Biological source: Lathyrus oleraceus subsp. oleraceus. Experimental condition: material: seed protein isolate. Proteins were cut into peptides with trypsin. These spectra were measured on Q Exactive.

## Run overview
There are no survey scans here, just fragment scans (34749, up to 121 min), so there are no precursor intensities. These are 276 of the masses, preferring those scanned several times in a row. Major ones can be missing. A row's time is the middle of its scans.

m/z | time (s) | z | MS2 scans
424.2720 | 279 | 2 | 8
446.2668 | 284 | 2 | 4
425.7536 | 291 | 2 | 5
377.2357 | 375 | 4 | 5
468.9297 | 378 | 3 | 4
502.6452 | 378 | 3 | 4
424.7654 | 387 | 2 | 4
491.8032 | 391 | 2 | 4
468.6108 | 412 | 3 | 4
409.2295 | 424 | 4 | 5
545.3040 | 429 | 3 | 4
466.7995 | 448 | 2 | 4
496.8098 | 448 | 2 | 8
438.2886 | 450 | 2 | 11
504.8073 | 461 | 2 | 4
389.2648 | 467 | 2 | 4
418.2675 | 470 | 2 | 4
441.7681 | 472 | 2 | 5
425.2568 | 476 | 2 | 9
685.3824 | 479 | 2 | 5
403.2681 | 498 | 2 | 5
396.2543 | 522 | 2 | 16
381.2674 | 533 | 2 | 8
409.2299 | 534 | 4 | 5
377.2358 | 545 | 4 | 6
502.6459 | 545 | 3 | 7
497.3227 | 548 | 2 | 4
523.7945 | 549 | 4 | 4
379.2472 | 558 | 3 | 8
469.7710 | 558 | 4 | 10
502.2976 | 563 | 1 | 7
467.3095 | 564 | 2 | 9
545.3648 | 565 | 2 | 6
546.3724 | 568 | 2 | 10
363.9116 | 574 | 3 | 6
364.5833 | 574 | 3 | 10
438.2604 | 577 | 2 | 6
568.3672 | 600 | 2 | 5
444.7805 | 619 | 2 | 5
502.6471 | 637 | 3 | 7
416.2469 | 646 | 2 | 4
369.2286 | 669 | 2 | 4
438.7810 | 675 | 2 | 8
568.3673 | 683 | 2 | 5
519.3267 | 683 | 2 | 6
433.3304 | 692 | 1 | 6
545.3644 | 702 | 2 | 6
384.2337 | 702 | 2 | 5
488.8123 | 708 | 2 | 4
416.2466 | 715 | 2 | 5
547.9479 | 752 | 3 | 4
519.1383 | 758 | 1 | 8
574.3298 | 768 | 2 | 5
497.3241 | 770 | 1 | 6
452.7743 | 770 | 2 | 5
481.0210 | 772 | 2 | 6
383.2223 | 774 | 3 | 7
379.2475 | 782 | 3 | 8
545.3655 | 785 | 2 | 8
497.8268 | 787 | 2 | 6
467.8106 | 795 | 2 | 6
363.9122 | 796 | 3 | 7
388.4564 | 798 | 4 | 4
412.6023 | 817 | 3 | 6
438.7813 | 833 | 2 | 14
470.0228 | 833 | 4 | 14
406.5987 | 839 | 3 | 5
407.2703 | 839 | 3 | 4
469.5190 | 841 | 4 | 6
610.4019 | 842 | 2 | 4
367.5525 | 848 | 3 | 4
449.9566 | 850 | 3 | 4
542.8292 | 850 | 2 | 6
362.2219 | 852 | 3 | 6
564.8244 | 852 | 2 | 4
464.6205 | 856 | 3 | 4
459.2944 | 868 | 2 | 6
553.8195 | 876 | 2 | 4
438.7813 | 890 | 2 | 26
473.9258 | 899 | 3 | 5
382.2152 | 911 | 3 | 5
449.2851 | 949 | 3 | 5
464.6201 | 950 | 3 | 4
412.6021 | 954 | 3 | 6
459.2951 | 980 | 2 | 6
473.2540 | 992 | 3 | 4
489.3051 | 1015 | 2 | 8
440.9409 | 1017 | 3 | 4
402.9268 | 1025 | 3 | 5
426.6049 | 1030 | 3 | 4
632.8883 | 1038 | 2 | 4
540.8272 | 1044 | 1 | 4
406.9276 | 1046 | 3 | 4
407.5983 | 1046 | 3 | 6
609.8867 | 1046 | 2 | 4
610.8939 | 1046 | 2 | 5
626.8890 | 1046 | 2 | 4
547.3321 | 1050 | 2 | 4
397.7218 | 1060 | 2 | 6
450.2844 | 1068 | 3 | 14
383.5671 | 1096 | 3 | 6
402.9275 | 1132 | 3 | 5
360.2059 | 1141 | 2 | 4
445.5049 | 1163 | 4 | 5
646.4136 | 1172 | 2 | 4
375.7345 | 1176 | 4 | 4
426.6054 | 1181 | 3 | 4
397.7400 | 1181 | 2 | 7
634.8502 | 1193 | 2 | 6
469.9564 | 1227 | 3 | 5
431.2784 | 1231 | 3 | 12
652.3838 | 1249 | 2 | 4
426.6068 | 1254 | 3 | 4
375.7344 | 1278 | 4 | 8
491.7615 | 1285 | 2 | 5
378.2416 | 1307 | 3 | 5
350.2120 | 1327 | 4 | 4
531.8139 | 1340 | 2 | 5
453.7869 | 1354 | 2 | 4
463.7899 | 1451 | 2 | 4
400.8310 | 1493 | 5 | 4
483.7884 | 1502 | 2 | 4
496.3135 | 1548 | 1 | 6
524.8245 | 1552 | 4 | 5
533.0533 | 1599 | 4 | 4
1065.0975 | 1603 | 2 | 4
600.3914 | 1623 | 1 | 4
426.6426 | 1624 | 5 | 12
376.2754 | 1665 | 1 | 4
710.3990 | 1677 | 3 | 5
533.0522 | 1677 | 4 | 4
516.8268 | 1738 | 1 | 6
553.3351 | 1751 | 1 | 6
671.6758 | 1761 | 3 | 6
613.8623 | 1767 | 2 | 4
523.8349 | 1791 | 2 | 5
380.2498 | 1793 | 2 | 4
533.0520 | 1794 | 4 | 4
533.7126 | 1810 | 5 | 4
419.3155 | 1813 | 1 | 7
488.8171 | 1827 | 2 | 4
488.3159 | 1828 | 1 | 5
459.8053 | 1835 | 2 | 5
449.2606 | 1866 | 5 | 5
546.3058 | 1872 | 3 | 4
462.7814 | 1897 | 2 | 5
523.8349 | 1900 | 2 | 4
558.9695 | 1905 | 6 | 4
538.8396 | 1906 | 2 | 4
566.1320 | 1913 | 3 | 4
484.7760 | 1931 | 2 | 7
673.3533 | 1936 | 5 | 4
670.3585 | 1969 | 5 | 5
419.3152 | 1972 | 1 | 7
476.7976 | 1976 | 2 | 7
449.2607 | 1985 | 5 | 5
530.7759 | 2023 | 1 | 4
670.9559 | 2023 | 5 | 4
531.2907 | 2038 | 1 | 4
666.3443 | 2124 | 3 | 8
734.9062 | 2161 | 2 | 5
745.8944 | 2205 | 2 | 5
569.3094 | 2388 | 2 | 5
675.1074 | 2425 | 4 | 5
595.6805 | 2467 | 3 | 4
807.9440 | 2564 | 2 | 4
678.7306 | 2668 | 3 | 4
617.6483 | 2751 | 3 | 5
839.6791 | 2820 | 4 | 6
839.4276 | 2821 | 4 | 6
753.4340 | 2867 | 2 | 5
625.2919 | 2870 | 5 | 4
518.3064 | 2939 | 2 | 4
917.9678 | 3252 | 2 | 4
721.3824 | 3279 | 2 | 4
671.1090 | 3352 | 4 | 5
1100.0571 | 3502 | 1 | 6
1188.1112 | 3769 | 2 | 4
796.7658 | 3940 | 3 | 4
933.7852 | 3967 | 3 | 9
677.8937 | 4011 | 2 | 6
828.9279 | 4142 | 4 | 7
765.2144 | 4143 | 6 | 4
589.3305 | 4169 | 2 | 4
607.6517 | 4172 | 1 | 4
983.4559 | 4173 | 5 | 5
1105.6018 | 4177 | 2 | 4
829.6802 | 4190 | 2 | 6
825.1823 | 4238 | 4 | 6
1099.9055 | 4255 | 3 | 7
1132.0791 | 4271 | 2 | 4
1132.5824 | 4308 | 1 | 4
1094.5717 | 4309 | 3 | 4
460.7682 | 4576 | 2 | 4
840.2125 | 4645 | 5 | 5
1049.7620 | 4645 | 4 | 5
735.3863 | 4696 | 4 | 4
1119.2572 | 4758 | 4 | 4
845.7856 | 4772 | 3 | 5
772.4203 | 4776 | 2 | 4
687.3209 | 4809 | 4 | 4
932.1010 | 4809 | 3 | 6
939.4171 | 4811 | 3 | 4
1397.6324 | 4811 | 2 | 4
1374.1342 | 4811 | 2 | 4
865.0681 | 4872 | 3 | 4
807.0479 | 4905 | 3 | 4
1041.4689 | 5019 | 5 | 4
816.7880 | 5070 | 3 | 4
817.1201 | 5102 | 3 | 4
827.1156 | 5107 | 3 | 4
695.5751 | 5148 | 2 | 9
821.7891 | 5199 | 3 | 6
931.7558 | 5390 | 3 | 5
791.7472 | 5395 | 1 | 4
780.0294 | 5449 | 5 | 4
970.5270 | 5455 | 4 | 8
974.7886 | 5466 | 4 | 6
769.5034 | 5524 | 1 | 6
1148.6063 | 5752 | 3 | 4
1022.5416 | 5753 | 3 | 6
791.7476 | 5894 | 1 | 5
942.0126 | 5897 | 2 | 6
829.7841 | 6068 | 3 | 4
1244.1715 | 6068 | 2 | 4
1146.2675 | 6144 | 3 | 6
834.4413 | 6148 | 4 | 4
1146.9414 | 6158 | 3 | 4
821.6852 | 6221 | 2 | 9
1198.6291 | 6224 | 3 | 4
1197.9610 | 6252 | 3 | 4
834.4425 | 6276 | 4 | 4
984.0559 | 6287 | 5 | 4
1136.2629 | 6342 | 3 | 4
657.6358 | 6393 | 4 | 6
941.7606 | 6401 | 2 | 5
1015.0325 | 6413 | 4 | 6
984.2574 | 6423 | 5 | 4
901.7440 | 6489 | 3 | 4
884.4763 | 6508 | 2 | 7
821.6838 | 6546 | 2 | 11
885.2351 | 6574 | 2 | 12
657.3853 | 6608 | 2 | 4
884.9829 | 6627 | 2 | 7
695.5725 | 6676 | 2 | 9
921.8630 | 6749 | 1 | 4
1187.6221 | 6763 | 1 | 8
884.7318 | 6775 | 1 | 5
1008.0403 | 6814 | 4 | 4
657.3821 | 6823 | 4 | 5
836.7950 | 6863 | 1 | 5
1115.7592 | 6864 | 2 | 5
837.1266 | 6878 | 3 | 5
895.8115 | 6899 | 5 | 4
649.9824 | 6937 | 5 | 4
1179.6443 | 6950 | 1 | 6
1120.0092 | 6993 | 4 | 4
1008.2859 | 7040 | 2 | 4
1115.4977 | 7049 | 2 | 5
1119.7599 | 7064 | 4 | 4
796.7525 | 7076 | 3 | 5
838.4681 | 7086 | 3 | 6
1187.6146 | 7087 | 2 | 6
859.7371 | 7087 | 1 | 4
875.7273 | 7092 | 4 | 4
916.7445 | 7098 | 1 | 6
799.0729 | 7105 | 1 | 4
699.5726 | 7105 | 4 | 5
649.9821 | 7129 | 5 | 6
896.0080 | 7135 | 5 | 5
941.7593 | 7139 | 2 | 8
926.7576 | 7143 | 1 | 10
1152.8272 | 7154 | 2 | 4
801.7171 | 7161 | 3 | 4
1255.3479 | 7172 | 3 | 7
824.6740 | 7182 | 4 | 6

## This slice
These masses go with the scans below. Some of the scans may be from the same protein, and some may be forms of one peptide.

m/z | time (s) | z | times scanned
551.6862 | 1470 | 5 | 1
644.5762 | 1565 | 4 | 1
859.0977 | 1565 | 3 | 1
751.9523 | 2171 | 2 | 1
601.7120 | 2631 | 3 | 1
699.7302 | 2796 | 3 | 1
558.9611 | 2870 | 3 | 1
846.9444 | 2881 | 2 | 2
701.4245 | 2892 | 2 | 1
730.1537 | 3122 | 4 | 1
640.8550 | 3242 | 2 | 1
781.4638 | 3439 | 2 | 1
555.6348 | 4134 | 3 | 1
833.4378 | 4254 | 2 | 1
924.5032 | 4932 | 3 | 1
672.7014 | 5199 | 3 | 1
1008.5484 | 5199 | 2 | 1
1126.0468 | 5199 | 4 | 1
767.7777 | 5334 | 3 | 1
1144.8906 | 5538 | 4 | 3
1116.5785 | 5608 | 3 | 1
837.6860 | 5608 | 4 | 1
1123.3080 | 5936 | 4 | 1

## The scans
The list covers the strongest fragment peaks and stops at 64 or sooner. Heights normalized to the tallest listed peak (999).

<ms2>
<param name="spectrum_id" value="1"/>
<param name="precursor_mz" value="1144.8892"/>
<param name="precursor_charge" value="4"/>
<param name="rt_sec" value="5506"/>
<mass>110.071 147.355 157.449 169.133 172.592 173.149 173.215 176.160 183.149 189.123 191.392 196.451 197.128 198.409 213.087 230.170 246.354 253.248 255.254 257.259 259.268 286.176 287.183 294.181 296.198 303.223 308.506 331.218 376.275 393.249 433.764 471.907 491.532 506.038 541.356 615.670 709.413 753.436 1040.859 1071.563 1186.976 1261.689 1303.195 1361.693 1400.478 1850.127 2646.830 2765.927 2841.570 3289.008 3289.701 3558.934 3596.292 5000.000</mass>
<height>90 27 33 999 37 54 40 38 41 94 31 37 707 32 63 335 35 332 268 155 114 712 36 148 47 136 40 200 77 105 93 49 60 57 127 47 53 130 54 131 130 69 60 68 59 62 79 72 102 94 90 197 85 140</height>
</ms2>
Putative peptide: [TMT6plex]-TPLPDIVTIHTPK[TMT6plex]EEEEYIRPAAVVANDIEVPVPVPVA (60%)
Protein: 40S ribosomal protein S3-3, variant 2 (KIW84_063434, A0A9D4W8Y6), if the peptide is right
Peak assignments: y3 at 286.176; intact tag at 230.170; b1 at 331.218; int PVP at 294.181; a1 at 303.223; b5 at 753.436; b3 at 541.356; int VPVP at 393.249; y2 at 189.123; immonium H at 110.071; b11^2 at 709.413; int VPV at 296.198

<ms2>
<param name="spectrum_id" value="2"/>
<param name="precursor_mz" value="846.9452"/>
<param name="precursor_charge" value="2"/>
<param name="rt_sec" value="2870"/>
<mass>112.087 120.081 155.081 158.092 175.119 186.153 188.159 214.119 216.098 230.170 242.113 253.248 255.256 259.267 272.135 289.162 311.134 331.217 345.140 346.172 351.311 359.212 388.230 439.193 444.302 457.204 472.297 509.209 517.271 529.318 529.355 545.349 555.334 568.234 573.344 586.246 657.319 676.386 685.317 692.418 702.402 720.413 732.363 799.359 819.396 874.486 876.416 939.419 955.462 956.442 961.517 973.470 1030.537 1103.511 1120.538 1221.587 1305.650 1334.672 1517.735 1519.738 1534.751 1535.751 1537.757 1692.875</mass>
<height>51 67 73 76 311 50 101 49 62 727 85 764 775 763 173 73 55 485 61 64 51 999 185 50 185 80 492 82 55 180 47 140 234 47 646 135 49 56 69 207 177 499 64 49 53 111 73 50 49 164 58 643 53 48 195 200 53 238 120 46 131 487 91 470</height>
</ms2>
Putative peptide: [TMT6plex]-ELTFPGSSQEVNR (99%)
Protein: Convicilin (CVCA, P13915)
Peak assignments: b1 at 359.212; intact tag at 230.170; b3 at 573.344; y9 at 973.470; b4 at 720.413; b2 at 472.297; a1 at 331.217; precursor at 1692.875; y1 at 175.119; y12 at 1334.672; b3-18 at 555.334; a4 at 692.418; y11 at 1221.587; y10 at 1120.538; a2 at 444.302; y3 at 388.230; b4-18 at 702.402; y2-17 at 272.135; y9-17 at 956.442; a3 at 545.349; int PGSSQE at 586.246; b6 at 874.486; int PGS at 242.113; int PGSSQ at 457.204; y1-17 at 158.092; y2 at 289.162; y8 at 876.416; int PG at 155.081; immonium F at 120.081; y6 at 732.363; int SQ at 216.098; int SQE at 345.140; b7 at 961.517; y4 at 517.271; b10 at 1305.650; y7 at 819.396; b8-18 at 1030.537; immonium R-17 at 112.087; y9-18 at 955.462; int VN at 214.119; y10-17 at 1103.511

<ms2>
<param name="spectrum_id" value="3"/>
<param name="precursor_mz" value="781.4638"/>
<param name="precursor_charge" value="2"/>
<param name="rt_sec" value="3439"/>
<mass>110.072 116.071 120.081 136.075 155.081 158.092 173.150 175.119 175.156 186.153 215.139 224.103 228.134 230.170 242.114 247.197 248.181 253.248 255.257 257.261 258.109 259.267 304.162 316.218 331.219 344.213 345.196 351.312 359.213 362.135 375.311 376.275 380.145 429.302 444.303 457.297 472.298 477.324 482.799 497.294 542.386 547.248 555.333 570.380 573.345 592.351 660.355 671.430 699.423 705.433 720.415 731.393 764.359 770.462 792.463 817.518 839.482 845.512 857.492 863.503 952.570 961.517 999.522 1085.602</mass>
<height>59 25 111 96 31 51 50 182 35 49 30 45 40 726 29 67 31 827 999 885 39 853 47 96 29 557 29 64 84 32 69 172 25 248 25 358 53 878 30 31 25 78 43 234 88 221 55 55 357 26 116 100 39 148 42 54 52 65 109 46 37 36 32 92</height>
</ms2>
Putative peptide: [TMT6plex]-NILEASLN[Deamidated]TK[TMT6plex] (99%)
Protein: Convicilin (CVCA, P13915)
Peak assignments: y2 at 477.324; intact tag at 230.170; b1 at 344.213; b2 at 457.297; b4 at 699.423; a2 at 429.302; b3 at 570.380; y3 at 592.351; y1 at 376.275; b5 at 770.462; b6 at 857.492; a1 at 316.218; b8 at 1085.602; a4 at 671.430; b6-18 at 839.482; y6 at 863.503; y5 at 792.463; b7-18 at 952.570; y4 at 705.433; a3 at 542.386

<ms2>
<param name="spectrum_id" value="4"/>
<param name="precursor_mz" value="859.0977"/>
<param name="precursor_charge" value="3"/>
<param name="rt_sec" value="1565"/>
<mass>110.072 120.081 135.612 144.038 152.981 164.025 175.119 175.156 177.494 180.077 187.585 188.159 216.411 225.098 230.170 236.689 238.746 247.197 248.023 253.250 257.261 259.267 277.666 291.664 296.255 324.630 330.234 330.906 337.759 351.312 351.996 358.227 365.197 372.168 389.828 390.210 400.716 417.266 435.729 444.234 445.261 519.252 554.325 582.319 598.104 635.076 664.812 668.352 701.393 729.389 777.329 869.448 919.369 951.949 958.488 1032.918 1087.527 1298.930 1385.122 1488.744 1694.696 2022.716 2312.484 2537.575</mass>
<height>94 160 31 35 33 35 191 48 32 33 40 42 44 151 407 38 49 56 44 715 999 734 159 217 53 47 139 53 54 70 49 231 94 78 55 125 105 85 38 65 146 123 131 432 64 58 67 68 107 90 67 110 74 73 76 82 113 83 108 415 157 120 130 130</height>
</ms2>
Putative peptide: [TMT6plex]-QSHFASAEPEQK[TMT6plex]EEESQR (99%)
Protein: Convicilin (CVCA, P13915)
Peak assignments: b3 at 582.319; y10 at 1488.744; intact tag at 230.170; b1 at 358.227; b3^2 at 291.664; y1 at 175.119; immonium F at 120.081; b2 at 445.261; a1 at 330.234; a3 at 554.325; y3 at 390.210; y4 at 519.252; b8 at 1087.527; b6-18 at 869.448; a4 at 701.393; b5^2 at 400.716; immonium H at 110.072; b4^2 at 365.197; b4 at 729.389; a2 at 417.266; int SHF at 372.168; b7 at 958.488; y6 at 777.329; b6^2 at 444.234

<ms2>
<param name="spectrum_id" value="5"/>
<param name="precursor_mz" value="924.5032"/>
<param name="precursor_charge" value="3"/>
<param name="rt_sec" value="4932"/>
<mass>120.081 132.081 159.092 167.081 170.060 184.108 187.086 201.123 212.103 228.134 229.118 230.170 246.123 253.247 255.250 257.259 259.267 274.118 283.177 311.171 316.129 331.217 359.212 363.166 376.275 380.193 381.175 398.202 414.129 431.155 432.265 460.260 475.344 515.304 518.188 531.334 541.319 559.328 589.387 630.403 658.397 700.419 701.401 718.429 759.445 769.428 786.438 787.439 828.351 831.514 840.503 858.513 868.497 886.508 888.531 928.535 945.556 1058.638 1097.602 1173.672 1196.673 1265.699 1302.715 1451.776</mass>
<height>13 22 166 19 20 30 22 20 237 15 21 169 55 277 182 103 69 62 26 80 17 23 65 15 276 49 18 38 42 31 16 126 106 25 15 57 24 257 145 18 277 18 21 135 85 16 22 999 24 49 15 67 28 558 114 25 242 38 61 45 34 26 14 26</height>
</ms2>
Putative peptide: [TMT6plex]-ETVVEVPNVSWEDIGGLENVK[TMT6plex] (99%)
Protein: a variant or close relative of Cell division control protein 48 E (KIW84_061976, A0A9D5A326)
Peak assignments: b5 at 787.439; b6 at 886.508; b4 at 658.397; y1 at 376.275; b3 at 559.328; y7 at 945.556; int PN at 212.103; intact tag at 230.170; immonium W at 159.092; y3 at 589.387; y4 at 718.429; b2 at 460.260; y6 at 888.531; y2 at 475.344; a5 at 759.445; int VPN at 311.171; a6 at 858.513; b1 at 359.212; int SW at 274.118; b8 at 1097.602; a3 at 531.334; int SW-28 at 246.123; y5 at 831.514; y9 at 1173.672; y8 at 1058.638; int PNVS at 398.202; b9 at 1196.673; int WED at 431.155; int PN-28 at 184.108; b6-18 at 868.497; b10-18 at 1265.699; b11-18 at 1451.776; y7-17 at 928.535; b3-18 at 541.319; a1 at 331.217; int VE at 229.118; y4-17 at 701.401; int TV at 201.123; a4 at 630.403; y4-18 at 700.419; int WE at 316.129; b5-18 at 769.428; a2 at 432.265; int SWED at 518.188; int IGG at 228.134; y10 at 1302.715

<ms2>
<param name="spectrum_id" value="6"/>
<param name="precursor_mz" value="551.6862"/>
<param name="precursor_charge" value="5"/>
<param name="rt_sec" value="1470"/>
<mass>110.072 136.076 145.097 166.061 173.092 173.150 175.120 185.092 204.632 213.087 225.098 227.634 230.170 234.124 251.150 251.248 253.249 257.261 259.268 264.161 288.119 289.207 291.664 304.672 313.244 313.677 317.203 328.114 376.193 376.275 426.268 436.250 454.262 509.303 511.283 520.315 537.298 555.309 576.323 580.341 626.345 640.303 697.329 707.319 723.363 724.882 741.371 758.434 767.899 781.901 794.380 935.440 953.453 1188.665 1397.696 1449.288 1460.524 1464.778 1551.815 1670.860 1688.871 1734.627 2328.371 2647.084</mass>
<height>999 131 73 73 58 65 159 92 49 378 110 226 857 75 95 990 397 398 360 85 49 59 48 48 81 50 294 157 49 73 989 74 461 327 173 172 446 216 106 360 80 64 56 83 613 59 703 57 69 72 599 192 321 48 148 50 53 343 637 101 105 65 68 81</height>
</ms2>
Putative peptide: [TMT6plex]-SHTADPDIHSGQQK[TMT6plex]PGYTNSR (99%)
Protein: Uncharacterized protein (KIW84_030932, A0A9D4XPH3)
Peak assignments: immonium H at 110.072; a2 at 426.268; intact tag at 230.170; b5 at 741.371; y12 at 1551.815; b5-18 at 723.363; y7 at 794.380; b2 at 454.262; b3-18 at 537.298; int DP at 213.087; y11 at 1464.778; b7 at 953.453; b1 at 317.203; b2^2 at 227.634; b3 at 555.309; b7-18 at 935.440; y1 at 175.120; int DPD at 328.114; immonium Y at 136.076; int HS at 225.098; y8^2 at 576.323; y13 at 1688.871; y13-18 at 1670.860; int IH at 251.150; int DP-28 at 185.092; b4 at 626.345; b2-18 at 436.250; int TA-28 at 145.097; y12-17^2 at 767.899; y5 at 640.303; a1 at 289.207; int TA at 173.092; y6 at 697.329; b4^2 at 313.677; int TAD at 288.119; y3 at 376.193; b4-18^2 at 304.672

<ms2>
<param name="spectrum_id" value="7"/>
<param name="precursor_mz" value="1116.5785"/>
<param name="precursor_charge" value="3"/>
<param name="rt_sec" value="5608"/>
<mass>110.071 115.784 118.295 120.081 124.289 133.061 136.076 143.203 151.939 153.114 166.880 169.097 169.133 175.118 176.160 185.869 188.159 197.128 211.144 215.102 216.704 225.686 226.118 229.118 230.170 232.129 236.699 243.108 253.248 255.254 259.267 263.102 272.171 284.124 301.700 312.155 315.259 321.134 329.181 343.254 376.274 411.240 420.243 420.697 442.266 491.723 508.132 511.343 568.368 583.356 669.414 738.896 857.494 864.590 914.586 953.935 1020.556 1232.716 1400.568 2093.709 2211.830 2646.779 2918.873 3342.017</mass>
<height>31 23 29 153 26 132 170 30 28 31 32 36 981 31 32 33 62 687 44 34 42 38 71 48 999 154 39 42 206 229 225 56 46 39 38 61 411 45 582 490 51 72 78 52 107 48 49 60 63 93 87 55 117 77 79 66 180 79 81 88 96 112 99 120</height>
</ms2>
Putative peptide: [TMT6plex]-IPAGTTSYLVNQDDEEDLRVVDFVIPVN (90%)
Protein: Convicilin (CVCA, P13915)
Peak assignments: intact tag at 230.170; y3 at 329.181; b1 at 343.254; a1 at 315.259; b8 at 1020.556; immonium Y at 136.076; y2 at 232.129; immonium F at 120.081; y1 at 133.061; b7 at 857.494; y4 at 442.266; b5 at 669.414; b10 at 1232.716; int PAG at 226.118; b4 at 568.368; y3-17 at 312.155; b3 at 511.343; y2-17 at 215.102

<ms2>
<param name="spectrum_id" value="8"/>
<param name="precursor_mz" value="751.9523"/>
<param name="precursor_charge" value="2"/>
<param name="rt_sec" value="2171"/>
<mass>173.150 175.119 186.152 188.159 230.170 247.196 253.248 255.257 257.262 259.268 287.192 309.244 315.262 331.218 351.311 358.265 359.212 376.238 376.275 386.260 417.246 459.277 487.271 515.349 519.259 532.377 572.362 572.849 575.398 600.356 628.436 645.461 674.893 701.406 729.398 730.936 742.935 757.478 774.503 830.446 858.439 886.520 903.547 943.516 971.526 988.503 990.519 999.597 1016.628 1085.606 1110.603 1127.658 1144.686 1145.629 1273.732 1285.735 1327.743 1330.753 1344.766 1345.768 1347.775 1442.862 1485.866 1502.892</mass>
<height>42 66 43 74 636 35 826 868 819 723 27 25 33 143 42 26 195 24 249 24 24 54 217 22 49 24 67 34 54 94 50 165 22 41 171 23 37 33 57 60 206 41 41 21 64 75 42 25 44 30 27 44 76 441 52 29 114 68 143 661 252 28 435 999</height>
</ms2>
Putative peptide: [TMT6plex]-EQIEELRK[TMT6plex] (99%)
Protein: Convicilin (CVCA, P13915)
Peak assignments: precursor at 1502.892; intact tag at 230.170; y1 at 376.275; b2 at 487.271; b5 at 858.439; b1 at 359.212; b4 at 729.398; y3 at 645.461; a1 at 331.218; b3 at 600.356; y7 at 1144.686; a3 at 572.362; b6 at 971.526; a5 at 830.446; y4 at 774.503; a2 at 459.277; y3-17 at 628.436; y6 at 1016.628; y7-17 at 1127.658; y5 at 903.547; y5-17 at 886.520; a4 at 701.406; y7^2 at 572.849; y4-17 at 757.478; b7-17 at 1110.603; y1-18 at 358.265; y6-17 at 999.597; y2 at 532.377; y2-17 at 515.349

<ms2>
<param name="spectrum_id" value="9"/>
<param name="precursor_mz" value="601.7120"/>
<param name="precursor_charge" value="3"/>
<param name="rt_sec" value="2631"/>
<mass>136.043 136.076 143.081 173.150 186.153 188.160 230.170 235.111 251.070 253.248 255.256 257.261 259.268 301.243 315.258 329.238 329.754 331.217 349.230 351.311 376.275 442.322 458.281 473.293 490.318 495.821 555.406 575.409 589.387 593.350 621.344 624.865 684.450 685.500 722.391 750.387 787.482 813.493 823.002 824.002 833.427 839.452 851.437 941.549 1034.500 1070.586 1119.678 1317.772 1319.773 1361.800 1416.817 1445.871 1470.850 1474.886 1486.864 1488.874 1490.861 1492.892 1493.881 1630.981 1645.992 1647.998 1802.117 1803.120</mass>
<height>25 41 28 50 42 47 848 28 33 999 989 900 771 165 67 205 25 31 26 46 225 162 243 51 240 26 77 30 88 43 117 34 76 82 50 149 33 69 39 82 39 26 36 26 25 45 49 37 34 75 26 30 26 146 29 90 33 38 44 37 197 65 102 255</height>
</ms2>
Putative peptide: [TMT6plex]-VLLEEQEK[TMT6plex]K[TMT6plex] (99%)
Protein: Convicilin (CVCA, P13915)
Peak assignments: intact tag at 230.170; precursor at 1803.120; y1 at 376.275; b1 at 329.238; a1 at 301.243; b2 at 442.322; y8 at 1474.886; b3 at 555.406; b4 at 684.450; y7 at 1361.800; b5 at 813.493; y5 at 1119.678; b7 at 1070.586; y6^2 at 624.865; y4^2 at 495.821; b6 at 941.549

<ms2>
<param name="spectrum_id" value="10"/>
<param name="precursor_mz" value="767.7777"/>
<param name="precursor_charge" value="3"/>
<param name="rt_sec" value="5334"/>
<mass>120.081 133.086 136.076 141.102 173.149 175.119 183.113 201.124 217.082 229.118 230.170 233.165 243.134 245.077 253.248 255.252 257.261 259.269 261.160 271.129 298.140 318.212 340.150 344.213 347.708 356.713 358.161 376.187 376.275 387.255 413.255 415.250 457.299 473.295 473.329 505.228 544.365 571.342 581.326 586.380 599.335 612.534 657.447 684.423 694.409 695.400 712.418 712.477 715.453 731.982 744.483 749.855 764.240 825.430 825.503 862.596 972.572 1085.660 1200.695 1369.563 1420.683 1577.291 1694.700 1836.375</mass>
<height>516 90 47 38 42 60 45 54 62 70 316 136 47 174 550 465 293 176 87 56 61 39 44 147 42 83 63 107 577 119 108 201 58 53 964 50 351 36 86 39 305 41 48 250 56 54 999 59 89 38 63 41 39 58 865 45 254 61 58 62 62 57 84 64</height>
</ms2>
Putative peptide: [TMT6plex]-NAPSIIFIDEIDSIAPK[TMT6plex] (99%)
Protein: Cell division control protein 48 E (KIW84_061976, A0A9D5A326)
Peak assignments: b5 at 712.418; y2 at 473.329; b6 at 825.503; y1 at 376.275; immonium F at 120.081; y3 at 544.365; intact tag at 230.170; b4 at 599.335; b7 at 972.572; a5 at 684.423; b2 at 415.250; int DE at 245.077; b1 at 344.213; int IF-28 at 233.165; a2 at 387.255; int FID at 376.187; int IF at 261.160; b4-18 at 581.326; int ID at 229.118; y5 at 744.483; int IDE at 358.161; int DE-28 at 217.082; b8 at 1085.660; b5-18 at 694.409; int SI at 201.124; int FIDE at 505.228; y4 at 657.447; int EI at 243.134; int SI-18 at 183.113; int IDE-18 at 340.150; a4 at 571.342

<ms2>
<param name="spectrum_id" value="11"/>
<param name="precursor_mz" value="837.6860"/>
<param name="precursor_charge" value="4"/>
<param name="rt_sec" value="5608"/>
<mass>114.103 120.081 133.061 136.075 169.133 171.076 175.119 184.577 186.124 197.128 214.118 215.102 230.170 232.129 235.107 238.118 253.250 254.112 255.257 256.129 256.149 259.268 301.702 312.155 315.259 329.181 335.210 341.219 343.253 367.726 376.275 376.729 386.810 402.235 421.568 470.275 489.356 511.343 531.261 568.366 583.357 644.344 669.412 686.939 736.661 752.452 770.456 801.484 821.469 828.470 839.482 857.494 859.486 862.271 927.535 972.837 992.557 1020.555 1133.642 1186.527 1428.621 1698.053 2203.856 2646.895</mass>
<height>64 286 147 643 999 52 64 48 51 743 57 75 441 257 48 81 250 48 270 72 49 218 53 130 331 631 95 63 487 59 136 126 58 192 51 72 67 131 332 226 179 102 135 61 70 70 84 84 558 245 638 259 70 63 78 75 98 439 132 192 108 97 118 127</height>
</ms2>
Same neutral mass as scan 7, in a different charge state and at about the same time. Shared peaks include that scan's b3, b4, b5, b7, b8, y1, y2 and y3.
Putative peptide: [TMT6plex]-IPAGTTSYLVNQDDEEDLRVVDFVIPVN (90%)
Protein: Convicilin (CVCA, P13915)
Peak assignments: int PV-28 at 169.133; int PV at 197.128; immonium Y at 136.075; b7-18 at 839.482; y3 at 329.181; b1 at 343.253; intact tag at 230.170; b8 at 1020.555; a1 at 315.259; immonium F at 120.081; b7 at 857.494; y2 at 232.129; b4 at 568.366; y1 at 133.061; b5 at 669.412; b9 at 1133.642; b3 at 511.343; y3-17 at 312.155; a8 at 992.557; b6 at 770.456; y2-17 at 215.102; int RVVD at 470.275; b6-18 at 752.452; y2-18 at 214.118

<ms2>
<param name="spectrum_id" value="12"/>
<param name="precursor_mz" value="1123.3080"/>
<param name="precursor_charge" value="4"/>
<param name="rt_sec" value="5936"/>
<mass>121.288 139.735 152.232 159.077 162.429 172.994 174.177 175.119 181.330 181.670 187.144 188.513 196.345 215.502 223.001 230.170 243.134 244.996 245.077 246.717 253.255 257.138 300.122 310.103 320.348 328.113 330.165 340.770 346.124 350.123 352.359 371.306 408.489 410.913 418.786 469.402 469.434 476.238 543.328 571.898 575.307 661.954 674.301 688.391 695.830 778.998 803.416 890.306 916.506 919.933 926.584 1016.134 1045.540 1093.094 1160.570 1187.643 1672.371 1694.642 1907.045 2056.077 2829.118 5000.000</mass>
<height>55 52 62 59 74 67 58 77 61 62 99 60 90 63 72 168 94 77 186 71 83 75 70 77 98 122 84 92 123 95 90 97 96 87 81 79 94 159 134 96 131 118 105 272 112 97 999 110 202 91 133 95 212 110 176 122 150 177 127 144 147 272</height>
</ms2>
Putative peptide: [TMT6plex]-MDVIDLEDETIDAEILNSMAVTNEHFQTALGTSNPSALR (90%)
Protein: a variant or close relative of Cell division control protein 48 E (KIW84_061976, A0A9D5A326)
Peak assignments: b5 at 803.416; b4 at 688.391; b7 at 1045.540; b6 at 916.506; b8 at 1160.570; intact tag at 230.170; b2 at 476.238; y5 at 543.328; b3 at 575.307; int DET at 346.124; y12 at 1187.643; int DET-18 at 328.113; int TID at 330.165; y1 at 175.119

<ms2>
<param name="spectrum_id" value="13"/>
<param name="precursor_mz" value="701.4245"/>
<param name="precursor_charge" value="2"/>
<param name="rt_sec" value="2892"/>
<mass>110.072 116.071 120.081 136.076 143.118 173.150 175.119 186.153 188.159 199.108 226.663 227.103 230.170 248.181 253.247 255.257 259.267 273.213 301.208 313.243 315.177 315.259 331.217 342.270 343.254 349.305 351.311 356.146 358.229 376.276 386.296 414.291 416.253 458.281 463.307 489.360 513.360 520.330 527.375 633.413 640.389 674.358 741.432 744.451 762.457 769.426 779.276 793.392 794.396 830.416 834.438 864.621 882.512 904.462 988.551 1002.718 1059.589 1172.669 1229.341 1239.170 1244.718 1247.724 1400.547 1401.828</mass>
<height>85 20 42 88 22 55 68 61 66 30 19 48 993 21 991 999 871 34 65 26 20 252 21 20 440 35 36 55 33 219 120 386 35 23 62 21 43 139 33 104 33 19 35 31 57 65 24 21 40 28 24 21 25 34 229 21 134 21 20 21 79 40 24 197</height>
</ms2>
Putative peptide: [TMT6plex]-LAPEELGSK[TMT6plex] (99%)
Protein: 2,4-dienoyl-CoA reductase [(3E)-enoyl-CoA-producing] (KIW84_044281, A0A9D5AV80)
Peak assignments: intact tag at 230.170; b1 at 343.254; b2 at 414.291; a1 at 315.259; y7 at 988.551; y1 at 376.276; precursor at 1401.828; y3 at 520.330; y8 at 1059.589; a2 at 386.296; y4 at 633.413; b5 at 769.426; y2 at 463.307; y5 at 762.457; int PEE at 356.146; a5 at 741.432; b4 at 640.389; y5-18 at 744.451; b6 at 882.512

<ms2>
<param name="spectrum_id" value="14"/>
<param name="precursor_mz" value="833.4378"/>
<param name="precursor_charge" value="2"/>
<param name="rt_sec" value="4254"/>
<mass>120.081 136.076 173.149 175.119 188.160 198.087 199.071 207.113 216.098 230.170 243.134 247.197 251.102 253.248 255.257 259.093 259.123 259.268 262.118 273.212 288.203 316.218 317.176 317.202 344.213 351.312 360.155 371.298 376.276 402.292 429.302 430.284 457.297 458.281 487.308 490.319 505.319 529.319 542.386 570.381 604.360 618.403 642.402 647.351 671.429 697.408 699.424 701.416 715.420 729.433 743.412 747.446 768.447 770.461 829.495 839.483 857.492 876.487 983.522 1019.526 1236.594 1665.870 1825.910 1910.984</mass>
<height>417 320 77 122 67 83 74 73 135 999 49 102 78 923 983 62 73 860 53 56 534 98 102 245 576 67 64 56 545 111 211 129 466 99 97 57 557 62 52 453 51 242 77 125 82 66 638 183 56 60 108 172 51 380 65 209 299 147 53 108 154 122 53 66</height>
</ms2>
Putative peptide: [TMT6plex]-SLPSEFEPFN[Deamidated]LR (70%)
Protein: Convicilin (CVCA, P13915), if the peptide is right
Peak assignments: intact tag at 230.170; y2 at 288.203; immonium F at 120.081; b1 at 317.202; y10 at 1236.594; b2 at 430.284; y5 at 647.351; y1 at 175.119; precursor at 1665.870; a2 at 402.292; b5 at 743.412; b7 at 1019.526; a5 at 715.420

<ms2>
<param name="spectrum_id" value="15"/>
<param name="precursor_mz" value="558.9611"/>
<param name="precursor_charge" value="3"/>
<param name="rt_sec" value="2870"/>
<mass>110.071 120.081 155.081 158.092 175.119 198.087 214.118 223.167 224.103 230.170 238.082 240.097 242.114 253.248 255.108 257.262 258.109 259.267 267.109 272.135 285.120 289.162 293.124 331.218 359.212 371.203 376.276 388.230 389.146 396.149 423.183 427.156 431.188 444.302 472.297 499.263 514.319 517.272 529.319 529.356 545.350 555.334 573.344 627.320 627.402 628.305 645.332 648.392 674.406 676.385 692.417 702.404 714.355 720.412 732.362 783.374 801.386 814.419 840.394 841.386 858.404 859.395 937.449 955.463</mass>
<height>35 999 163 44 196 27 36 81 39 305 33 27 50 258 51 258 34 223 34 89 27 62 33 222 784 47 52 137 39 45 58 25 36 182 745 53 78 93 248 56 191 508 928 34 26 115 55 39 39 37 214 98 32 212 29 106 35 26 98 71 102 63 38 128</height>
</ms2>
Relative to scan 2, the neutral mass is about 18.01 Da lighter. The peaks in common include that scan's b2, b3, b4, y1, y2, y3, y4 and y6. Shifted by that mass: scan 2's y7 to 801.386, y8 to 858.404, y9 to 955.463.
Putative peptide: [TMT6plex]-ELTFPGS[Dehydrated]SQEVNR (75%); else [TMT6plex]-ELTFPGSS[Dehydrated]QEVNR (15%)
Protein: Convicilin (CVCA, P13915)
Peak assignments for the leading candidate: immonium F at 120.081; b3 at 573.344; b1 at 359.212; b2 at 472.297; b3-18 at 555.334; intact tag at 230.170; a1 at 331.218; a4 at 692.417; b4 at 720.412; y1 at 175.119; a3 at 545.350; a2 at 444.302; int PG at 155.081; y3 at 388.230; y9 at 955.463; y5-17 at 628.305; y7-18 at 783.374; y8 at 858.404; b4-18 at 702.404; y8-18 at 840.394; y4 at 517.272; y2-17 at 272.135; y8-17 at 841.386; y2 at 289.162; y5 at 645.332; y4-18 at 499.263; y3-17 at 371.203; y1-17 at 158.092; int PGS[Dehydrated] at 224.103; y9-18 at 937.449; int VN at 214.118; y7 at 801.386; int QE at 258.109; int S[Dehydrated]SQ-18 at 267.109; y5-18 at 627.320; y6-18 at 714.355; y6 at 732.362; int QE-18 at 240.097; int S[Dehydrated]SQ at 285.120

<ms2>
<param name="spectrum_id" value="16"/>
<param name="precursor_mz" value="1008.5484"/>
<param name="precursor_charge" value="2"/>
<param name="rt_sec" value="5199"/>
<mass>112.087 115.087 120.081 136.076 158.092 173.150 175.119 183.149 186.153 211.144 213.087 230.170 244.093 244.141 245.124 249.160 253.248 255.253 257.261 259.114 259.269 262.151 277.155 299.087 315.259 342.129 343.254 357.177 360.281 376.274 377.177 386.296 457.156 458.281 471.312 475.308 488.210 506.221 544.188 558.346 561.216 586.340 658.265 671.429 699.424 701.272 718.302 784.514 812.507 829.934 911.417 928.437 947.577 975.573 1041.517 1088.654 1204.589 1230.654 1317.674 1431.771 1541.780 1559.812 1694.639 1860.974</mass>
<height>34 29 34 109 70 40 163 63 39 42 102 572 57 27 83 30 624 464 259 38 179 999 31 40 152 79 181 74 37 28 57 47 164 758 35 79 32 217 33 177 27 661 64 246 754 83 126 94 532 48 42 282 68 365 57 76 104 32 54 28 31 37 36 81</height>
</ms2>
Putative peptide: [TMT6plex]-LDQLIYIPLPDEDSR (99%)
Protein: Cell division control protein 48 E (KIW84_061976, A0A9D5A326)
Peak assignments: y2 at 262.151; b2 at 458.281; b4 at 699.424; b3 at 586.340; intact tag at 230.170; b5 at 812.507; b6 at 975.573; y8 at 928.437; a4 at 671.429; y4 at 506.221; b1 at 343.254; a3 at 558.346; int PDED at 457.156; y1 at 175.119; a1 at 315.259; y6 at 718.302; immonium Y at 136.076; y10 at 1204.589; int PD at 213.087; a5 at 784.514; y6-17 at 701.272; y2-17 at 245.124; int PDE at 342.129; b7 at 1088.654; int DQL at 357.177; y1-17 at 158.092; a6 at 947.577; int IP-28 at 183.149; int DQ at 244.093; y3 at 377.177; y9 at 1041.517; y11 at 1317.674; y8-17 at 911.417; int IP at 211.144; immonium R-17 at 112.087; int PDEDS at 544.188; y4-18 at 488.210; y13-17 at 1541.780; int IY at 277.155; int IY-28 at 249.160; y2-18 at 244.141

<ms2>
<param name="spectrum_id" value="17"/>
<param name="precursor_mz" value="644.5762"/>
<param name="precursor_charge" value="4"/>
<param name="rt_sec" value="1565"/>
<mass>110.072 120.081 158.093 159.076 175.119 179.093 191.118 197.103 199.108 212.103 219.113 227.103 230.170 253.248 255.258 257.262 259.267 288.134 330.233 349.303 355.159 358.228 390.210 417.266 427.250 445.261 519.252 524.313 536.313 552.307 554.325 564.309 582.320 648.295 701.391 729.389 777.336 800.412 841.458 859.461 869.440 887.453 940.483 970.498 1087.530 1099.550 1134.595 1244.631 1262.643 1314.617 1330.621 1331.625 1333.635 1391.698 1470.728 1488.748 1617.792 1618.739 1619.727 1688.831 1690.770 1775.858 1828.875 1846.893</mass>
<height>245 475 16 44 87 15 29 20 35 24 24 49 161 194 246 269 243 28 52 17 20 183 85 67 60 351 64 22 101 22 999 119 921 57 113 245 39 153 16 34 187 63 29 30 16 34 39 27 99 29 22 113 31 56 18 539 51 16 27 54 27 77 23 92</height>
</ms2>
The same neutral mass as scan 4, at another charge and at about the same time. Shared peaks include that scan's b3, b4, b8, y1, y3, y4, y6 and y10.
Putative peptide: [TMT6plex]-QSHFASAEPEQK[TMT6plex]EEESQR (99%)
Protein: Convicilin (CVCA, P13915)
Peak assignments: a3 at 554.325; b3 at 582.320; y10 at 1488.748; immonium F at 120.081; b2 at 445.261; immonium H at 110.072; b4 at 729.389; b6-18 at 869.440; b1 at 358.228; intact tag at 230.170; b3-18 at 564.309; a4 at 701.391; y8 at 1262.643; y14 at 1846.893; y1 at 175.119; y3 at 390.210; y13 at 1775.858; a2 at 417.266; y4 at 519.252; b6 at 887.453; b2-18 at 427.250; y5 at 648.295; y9 at 1391.698; y12 at 1688.831; a1 at 330.233; y11 at 1617.792; int EP at 227.103; int AS at 159.076; y7 at 1134.595; y6 at 777.336; int EP-28 at 199.108; a6 at 859.461; int PEQK[TMT6plex]EE at 970.498; int FA-28 at 191.118; b7-18 at 940.483; int FA at 219.113; y14-18 at 1828.875; int PEQ at 355.159; y10-18 at 1470.728; b8 at 1087.530; y1-17 at 158.093; int PEQK[TMT6plex]E at 841.458

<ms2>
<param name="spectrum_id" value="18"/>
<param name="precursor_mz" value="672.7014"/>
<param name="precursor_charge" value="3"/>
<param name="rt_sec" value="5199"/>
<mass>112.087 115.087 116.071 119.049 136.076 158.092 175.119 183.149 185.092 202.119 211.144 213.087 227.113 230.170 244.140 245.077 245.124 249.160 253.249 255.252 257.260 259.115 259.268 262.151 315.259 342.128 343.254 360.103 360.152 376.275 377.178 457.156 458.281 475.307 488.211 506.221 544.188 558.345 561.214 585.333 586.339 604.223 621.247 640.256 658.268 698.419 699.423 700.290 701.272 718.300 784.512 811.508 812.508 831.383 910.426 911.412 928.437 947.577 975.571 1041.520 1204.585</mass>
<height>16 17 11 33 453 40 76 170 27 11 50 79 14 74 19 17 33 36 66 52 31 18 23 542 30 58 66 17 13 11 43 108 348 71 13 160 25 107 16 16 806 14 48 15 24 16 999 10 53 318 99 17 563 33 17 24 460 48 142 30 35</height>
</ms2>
The same neutral mass as scan 16, at another charge and at about the same time. The peaks in common include scan 16's y1, y2, y3, y4, y6, y8, y9 and y10.
Putative peptide: [TMT6plex]-LDQLIYIPLPDEDSR (99%)
Protein: Cell division control protein 48 E (KIW84_061976, A0A9D5A326)
Peak assignments: b4 at 699.423; b3 at 586.339; b5 at 812.508; y2 at 262.151; y8 at 928.437; immonium Y at 136.076; b2 at 458.281; y6 at 718.300; int IP-28 at 183.149; y4 at 506.221; b6 at 975.571; int PDED at 457.156; a3 at 558.345; a5 at 784.512; int PD at 213.087; y1 at 175.119; intact tag at 230.170; b1 at 343.254; int PDE at 342.128; y6-17 at 701.272; int IP at 211.144; y5 at 621.247; a6 at 947.577; y3 at 377.178; y1-17 at 158.092; y10 at 1204.585; y7 at 831.383; y2-17 at 245.124; y9 at 1041.520; a1 at 315.259; int PD-28 at 185.092; int PDEDS at 544.188; y8-17 at 911.412; y2-18 at 244.140; int DE at 245.077; int DED at 360.103; y8-18 at 910.426; immonium R-17 at 112.087; y5-17 at 604.223; y3-17 at 360.152; y4-18 at 488.211; y6-18 at 700.290

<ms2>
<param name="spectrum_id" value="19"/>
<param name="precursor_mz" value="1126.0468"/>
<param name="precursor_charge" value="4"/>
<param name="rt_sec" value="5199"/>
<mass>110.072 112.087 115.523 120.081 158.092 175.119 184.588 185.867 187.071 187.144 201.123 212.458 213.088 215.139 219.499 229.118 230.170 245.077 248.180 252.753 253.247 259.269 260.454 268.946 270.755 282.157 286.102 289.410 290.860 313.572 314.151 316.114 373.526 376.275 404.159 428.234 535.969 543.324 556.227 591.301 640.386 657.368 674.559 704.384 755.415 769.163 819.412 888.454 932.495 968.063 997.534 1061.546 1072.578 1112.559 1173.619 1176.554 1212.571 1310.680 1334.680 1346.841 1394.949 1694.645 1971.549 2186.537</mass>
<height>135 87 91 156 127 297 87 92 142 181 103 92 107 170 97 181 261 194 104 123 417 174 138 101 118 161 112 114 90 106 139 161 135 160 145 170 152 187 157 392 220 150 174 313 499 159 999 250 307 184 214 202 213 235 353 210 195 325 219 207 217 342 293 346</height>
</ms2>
Putative peptide: [TMT6plex]-M[Oxidation]DVIDLEDETIDAEILNSMAVTNEHFHTALGSSNPSALR (90%)
Protein: Cell division control protein 48 E (KIW84_061976, A0A9D5A326)
Peak assignments: b5 at 819.412; b5-64 at 755.415; b3 at 591.301; y12 at 1173.619; y13 at 1310.680; b4 at 704.384; b6 at 932.495; y1 at 175.119; intact tag at 230.170; y9 at 888.454; b4-64 at 640.386; b7-64 at 997.534; y11 at 1072.578; b7 at 1061.546; y23-17^2 at 1212.571; y5 at 543.324; b2-64 at 428.234; int DAE at 316.114; immonium F at 120.081; y6 at 657.368; int NSMA at 404.159; immonium H at 110.072; y1-17 at 158.092; immonium R-17 at 112.087

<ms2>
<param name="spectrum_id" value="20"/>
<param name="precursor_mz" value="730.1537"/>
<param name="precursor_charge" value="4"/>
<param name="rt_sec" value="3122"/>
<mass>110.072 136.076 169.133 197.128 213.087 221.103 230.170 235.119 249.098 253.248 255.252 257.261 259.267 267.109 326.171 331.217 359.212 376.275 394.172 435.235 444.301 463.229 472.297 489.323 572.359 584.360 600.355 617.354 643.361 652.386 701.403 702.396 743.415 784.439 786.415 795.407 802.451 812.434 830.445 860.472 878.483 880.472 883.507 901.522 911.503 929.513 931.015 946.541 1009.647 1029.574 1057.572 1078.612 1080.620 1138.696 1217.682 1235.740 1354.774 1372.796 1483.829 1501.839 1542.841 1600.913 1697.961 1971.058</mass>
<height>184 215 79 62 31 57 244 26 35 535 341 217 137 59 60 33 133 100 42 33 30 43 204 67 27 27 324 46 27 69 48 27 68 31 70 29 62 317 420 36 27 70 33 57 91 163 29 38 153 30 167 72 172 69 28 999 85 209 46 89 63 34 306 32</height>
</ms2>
Putative peptide: [TMT6plex]-ELQETVQYPVEHPEK[TMT6plex]FEK[TMT6plex] (98%)
Protein: Cell division control protein 48 E (KIW84_061976, A0A9D5A326)
Peak assignments: y6 at 1235.740; b5 at 830.445; b3 at 600.355; b5-18 at 812.434; y10 at 1697.961; intact tag at 230.170; immonium Y at 136.076; y7 at 1372.796; b2 at 472.297; immonium H at 110.072; b7 at 1057.572; b6 at 929.513; y4 at 1009.647; b1 at 359.212; y1 at 376.275; b6-18 at 911.503; y8 at 1501.839; int PV-28 at 169.133; y3 at 652.386; y5 at 1138.696; int PV at 197.128; a5 at 802.451; int PVE at 326.171; int EH at 267.109; a6 at 901.522; y8-18 at 1483.829; int PVEH at 463.229; int PEK[TMT6plex]FE at 860.472; int EH-18 at 249.098; y9 at 1600.913; a1 at 331.217; y12-18 at 1971.058; a2 at 444.301; a7 at 1029.574; y11^2 at 931.015; int PEK[TMT6plex] at 584.360; a3 at 572.359; int HP at 235.119

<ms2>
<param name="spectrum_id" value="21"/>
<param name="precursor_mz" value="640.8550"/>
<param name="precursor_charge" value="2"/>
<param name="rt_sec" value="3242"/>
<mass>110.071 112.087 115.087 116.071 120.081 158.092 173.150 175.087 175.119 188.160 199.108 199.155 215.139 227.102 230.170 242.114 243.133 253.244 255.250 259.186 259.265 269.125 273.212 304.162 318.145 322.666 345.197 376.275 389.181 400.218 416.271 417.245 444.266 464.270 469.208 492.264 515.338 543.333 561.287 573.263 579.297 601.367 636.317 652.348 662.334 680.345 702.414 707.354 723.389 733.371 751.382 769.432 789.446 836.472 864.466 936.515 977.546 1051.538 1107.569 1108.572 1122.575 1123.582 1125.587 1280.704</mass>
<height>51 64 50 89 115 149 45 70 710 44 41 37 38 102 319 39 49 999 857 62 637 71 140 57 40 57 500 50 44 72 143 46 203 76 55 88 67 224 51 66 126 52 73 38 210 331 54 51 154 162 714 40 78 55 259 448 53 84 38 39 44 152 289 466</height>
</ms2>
Putative peptide: [TMT6plex]-DFSTAILER (99%)
Protein: Cell division control protein 48 E (KIW84_061976, A0A9D5A326)
Peak assignments: b5 at 751.382; y1 at 175.119; b1 at 345.197; precursor at 1280.704; y8 at 936.515; b4 at 680.345; intact tag at 230.170; b6 at 864.466; b4-18 at 662.334; b5-18 at 733.371; a5 at 723.389; y1-17 at 158.092; b3 at 579.297; immonium F at 120.081; b2 at 492.264; y7 at 789.446; a2 at 464.270; y3-17 at 400.218; immonium R-17 at 112.087; y2 at 304.162; a6 at 836.472; y6 at 702.414; b7 at 977.546; y5 at 601.367; b3-18 at 561.287; int LE at 243.133; y3 at 417.245; int LE-28 at 215.139; a4 at 652.348

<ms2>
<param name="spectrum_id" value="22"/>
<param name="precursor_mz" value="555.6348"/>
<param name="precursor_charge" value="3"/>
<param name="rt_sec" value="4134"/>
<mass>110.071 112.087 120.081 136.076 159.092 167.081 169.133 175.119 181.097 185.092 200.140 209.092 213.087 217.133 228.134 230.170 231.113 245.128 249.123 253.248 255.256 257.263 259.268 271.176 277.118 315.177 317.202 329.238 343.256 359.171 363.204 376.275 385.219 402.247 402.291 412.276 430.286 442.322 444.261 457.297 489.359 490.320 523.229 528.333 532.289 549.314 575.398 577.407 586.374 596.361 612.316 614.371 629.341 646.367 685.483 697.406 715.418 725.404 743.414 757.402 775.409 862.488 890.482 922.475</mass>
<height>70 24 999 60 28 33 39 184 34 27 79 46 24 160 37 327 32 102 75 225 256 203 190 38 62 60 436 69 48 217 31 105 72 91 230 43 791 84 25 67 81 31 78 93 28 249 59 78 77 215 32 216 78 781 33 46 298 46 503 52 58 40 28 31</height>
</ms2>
Putative peptide: [TMT6plex]-SLPSEFEPFNLR (99%)
Protein: Convicilin (CVCA, P13915)
Peak assignments: immonium F at 120.081; b2 at 430.286; y5 at 646.367; b5 at 743.414; b1 at 317.202; intact tag at 230.170; a5 at 715.418; y4 at 549.314; a2 at 402.291; int PFN at 359.171; b4 at 614.371; b4-18 at 596.361; y1 at 175.119; int PF-28 at 217.133; int PF at 245.128; y3 at 402.247; int NL-28 at 200.140; y5-17 at 629.341; a4 at 586.374; int EF-28 at 249.123; y3-17 at 385.219; int EF at 277.118; y5-17^2 at 315.177; y6 at 775.409; y6-18 at 757.402; b5-18 at 725.404; b2-18 at 412.276; a6 at 862.488; y2-17 at 271.176; int NL at 228.134; int PS-18 at 167.081; y7 at 922.475; b6 at 890.482; y4-17 at 532.289; int PS at 185.092; immonium R-17 at 112.087

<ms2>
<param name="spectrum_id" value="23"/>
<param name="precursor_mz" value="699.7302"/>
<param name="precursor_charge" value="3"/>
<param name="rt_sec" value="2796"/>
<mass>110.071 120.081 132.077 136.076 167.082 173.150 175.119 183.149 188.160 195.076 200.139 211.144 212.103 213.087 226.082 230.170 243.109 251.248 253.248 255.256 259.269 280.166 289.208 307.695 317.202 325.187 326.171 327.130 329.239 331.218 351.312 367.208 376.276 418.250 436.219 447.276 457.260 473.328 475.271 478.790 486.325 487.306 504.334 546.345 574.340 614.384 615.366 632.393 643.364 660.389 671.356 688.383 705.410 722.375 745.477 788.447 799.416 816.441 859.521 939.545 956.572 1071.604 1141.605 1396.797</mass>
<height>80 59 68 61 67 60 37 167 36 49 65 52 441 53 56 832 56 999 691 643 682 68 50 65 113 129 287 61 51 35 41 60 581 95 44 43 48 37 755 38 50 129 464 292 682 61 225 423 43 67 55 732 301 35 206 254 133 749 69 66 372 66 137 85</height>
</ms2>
Putative peptide: [TMT6plex]-STGVNQPLDPNIQQK[TMT6plex] (99%)
Protein: Uncharacterized protein (KIW84_030932, A0A9D4XPH3)
Peak assignments: intact tag at 230.170; b3 at 475.271; b6 at 816.441; b5 at 688.383; b4 at 574.340; y1 at 376.276; y2 at 504.334; int PN at 212.103; y3 at 632.393; y6 at 956.572; a4 at 546.345; int PLD at 326.171; a6 at 788.447; y3-17 at 615.366; y4 at 745.477; int PL-28 at 183.149; b9 at 1141.605; b6-17 at 799.416; y2-17 at 487.306; int PNI at 325.187; b1 at 317.202; b2 at 418.250; y5 at 859.521; a5 at 660.389; y6-17 at 939.545; y7 at 1071.604; int DPN at 327.130; y3-18 at 614.384; int NQ at 243.109; b5-17 at 671.356; int DP at 213.087; int PL at 211.144; y2-18 at 486.325; a1 at 289.208; b3-18 at 457.260; a3 at 447.276; y6^2 at 478.790

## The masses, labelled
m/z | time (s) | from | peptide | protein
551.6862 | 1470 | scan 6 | [TMT6plex]-SHTADPDIHSGQQK[TMT6plex]PGYTNSR | Uncharacterized protein (A0A9D4XPH3)
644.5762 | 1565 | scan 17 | [TMT6plex]-QSHFASAEPEQK[TMT6plex]EEESQR | CVCA
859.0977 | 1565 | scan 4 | [TMT6plex]-QSHFASAEPEQK[TMT6plex]EEESQR | CVCA
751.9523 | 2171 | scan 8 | [TMT6plex]-EQIEELRK[TMT6plex] | CVCA
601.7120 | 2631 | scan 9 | [TMT6plex]-VLLEEQEK[TMT6plex]K[TMT6plex] | CVCA
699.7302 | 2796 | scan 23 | [TMT6plex]-STGVNQPLDPNIQQK[TMT6plex] | Uncharacterized protein (A0A9D4XPH3)
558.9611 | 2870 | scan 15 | [TMT6plex]-ELTFPGS[Dehydrated]SQEVNR (site uncertain) | CVCA
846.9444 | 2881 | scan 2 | [TMT6plex]-ELTFPGSSQEVNR | CVCA
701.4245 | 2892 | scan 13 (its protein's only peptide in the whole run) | [TMT6plex]-LAPEELGSK[TMT6plex] | 2,4-dienoyl-CoA reductase [(3E)-enoyl-CoA-producing] (A0A9D5AV80) (rests on one peptide)
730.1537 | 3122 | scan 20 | [TMT6plex]-ELQETVQYPVEHPEK[TMT6plex]FEK[TMT6plex] | Cell division control protein 48 E (A0A9D5A326)
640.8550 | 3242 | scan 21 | [TMT6plex]-DFSTAILER | Cell division control protein 48 E (A0A9D5A326)
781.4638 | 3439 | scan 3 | [TMT6plex]-NILEASLN[Deamidated]TK[TMT6plex] | CVCA
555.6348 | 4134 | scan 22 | [TMT6plex]-SLPSEFEPFNLR | CVCA
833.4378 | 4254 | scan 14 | [TMT6plex]-SLPSEFEPFN[Deamidated]LR (uncertain) | CVCA, if the peptide is right
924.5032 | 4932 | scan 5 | [TMT6plex]-ETVVEVPNVSWEDIGGLENVK[TMT6plex] | a variant or close relative of Cell division control protein 48 E (A0A9D5A326)
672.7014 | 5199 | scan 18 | [TMT6plex]-LDQLIYIPLPDEDSR | Cell division control protein 48 E (A0A9D5A326)
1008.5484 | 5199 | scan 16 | [TMT6plex]-LDQLIYIPLPDEDSR | Cell division control protein 48 E (A0A9D5A326)
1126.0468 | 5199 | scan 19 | [TMT6plex]-M[Oxidation]DVIDLEDETIDAEILNSMAVTNEHFHTALGSSNPSALR | Cell division control protein 48 E (A0A9D5A326)
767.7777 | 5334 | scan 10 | [TMT6plex]-NAPSIIFIDEIDSIAPK[TMT6plex] | Cell division control protein 48 E (A0A9D5A326)
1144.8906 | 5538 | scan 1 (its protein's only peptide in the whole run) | [TMT6plex]-TPLPDIVTIHTPK[TMT6plex]EEEEYIRPAAVVANDIEVPVPVPVA (uncertain) | 40S ribosomal protein S3-3, variant 2 (A0A9D4W8Y6), if the peptide is right (rests on one peptide)
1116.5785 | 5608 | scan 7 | [TMT6plex]-IPAGTTSYLVNQDDEEDLRVVDFVIPVN | CVCA
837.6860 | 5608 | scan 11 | [TMT6plex]-IPAGTTSYLVNQDDEEDLRVVDFVIPVN | CVCA
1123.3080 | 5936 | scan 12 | [TMT6plex]-MDVIDLEDETIDAEILNSMAVTNEHFQTALGTSNPSALR | a variant or close relative of Cell division control protein 48 E (A0A9D5A326)

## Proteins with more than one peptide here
- Scans 2, 3, 4, 7, 8, 9, 11, 15, 17 and 22: 7 peptides of Convicilin (CVCA, P13915). These scans cover residues 246-273, 297-306, 313-321, 346-353, 362-373, 522-534 and 541-558 of its 571 residues. Scan 14 may belong here too.
- Scans 5, 10, 12, 16, 18, 19, 20 and 21: 7 peptides of Cell division control protein 48 E (KIW84_061976, A0A9D5A326) or of its close relatives.
- Scans 6 and 23: 2 peptides of Uncharacterized protein (KIW84_030932, A0A9D4XPH3). These scans cover residues 33-53 and 97-111 of its 231 residues.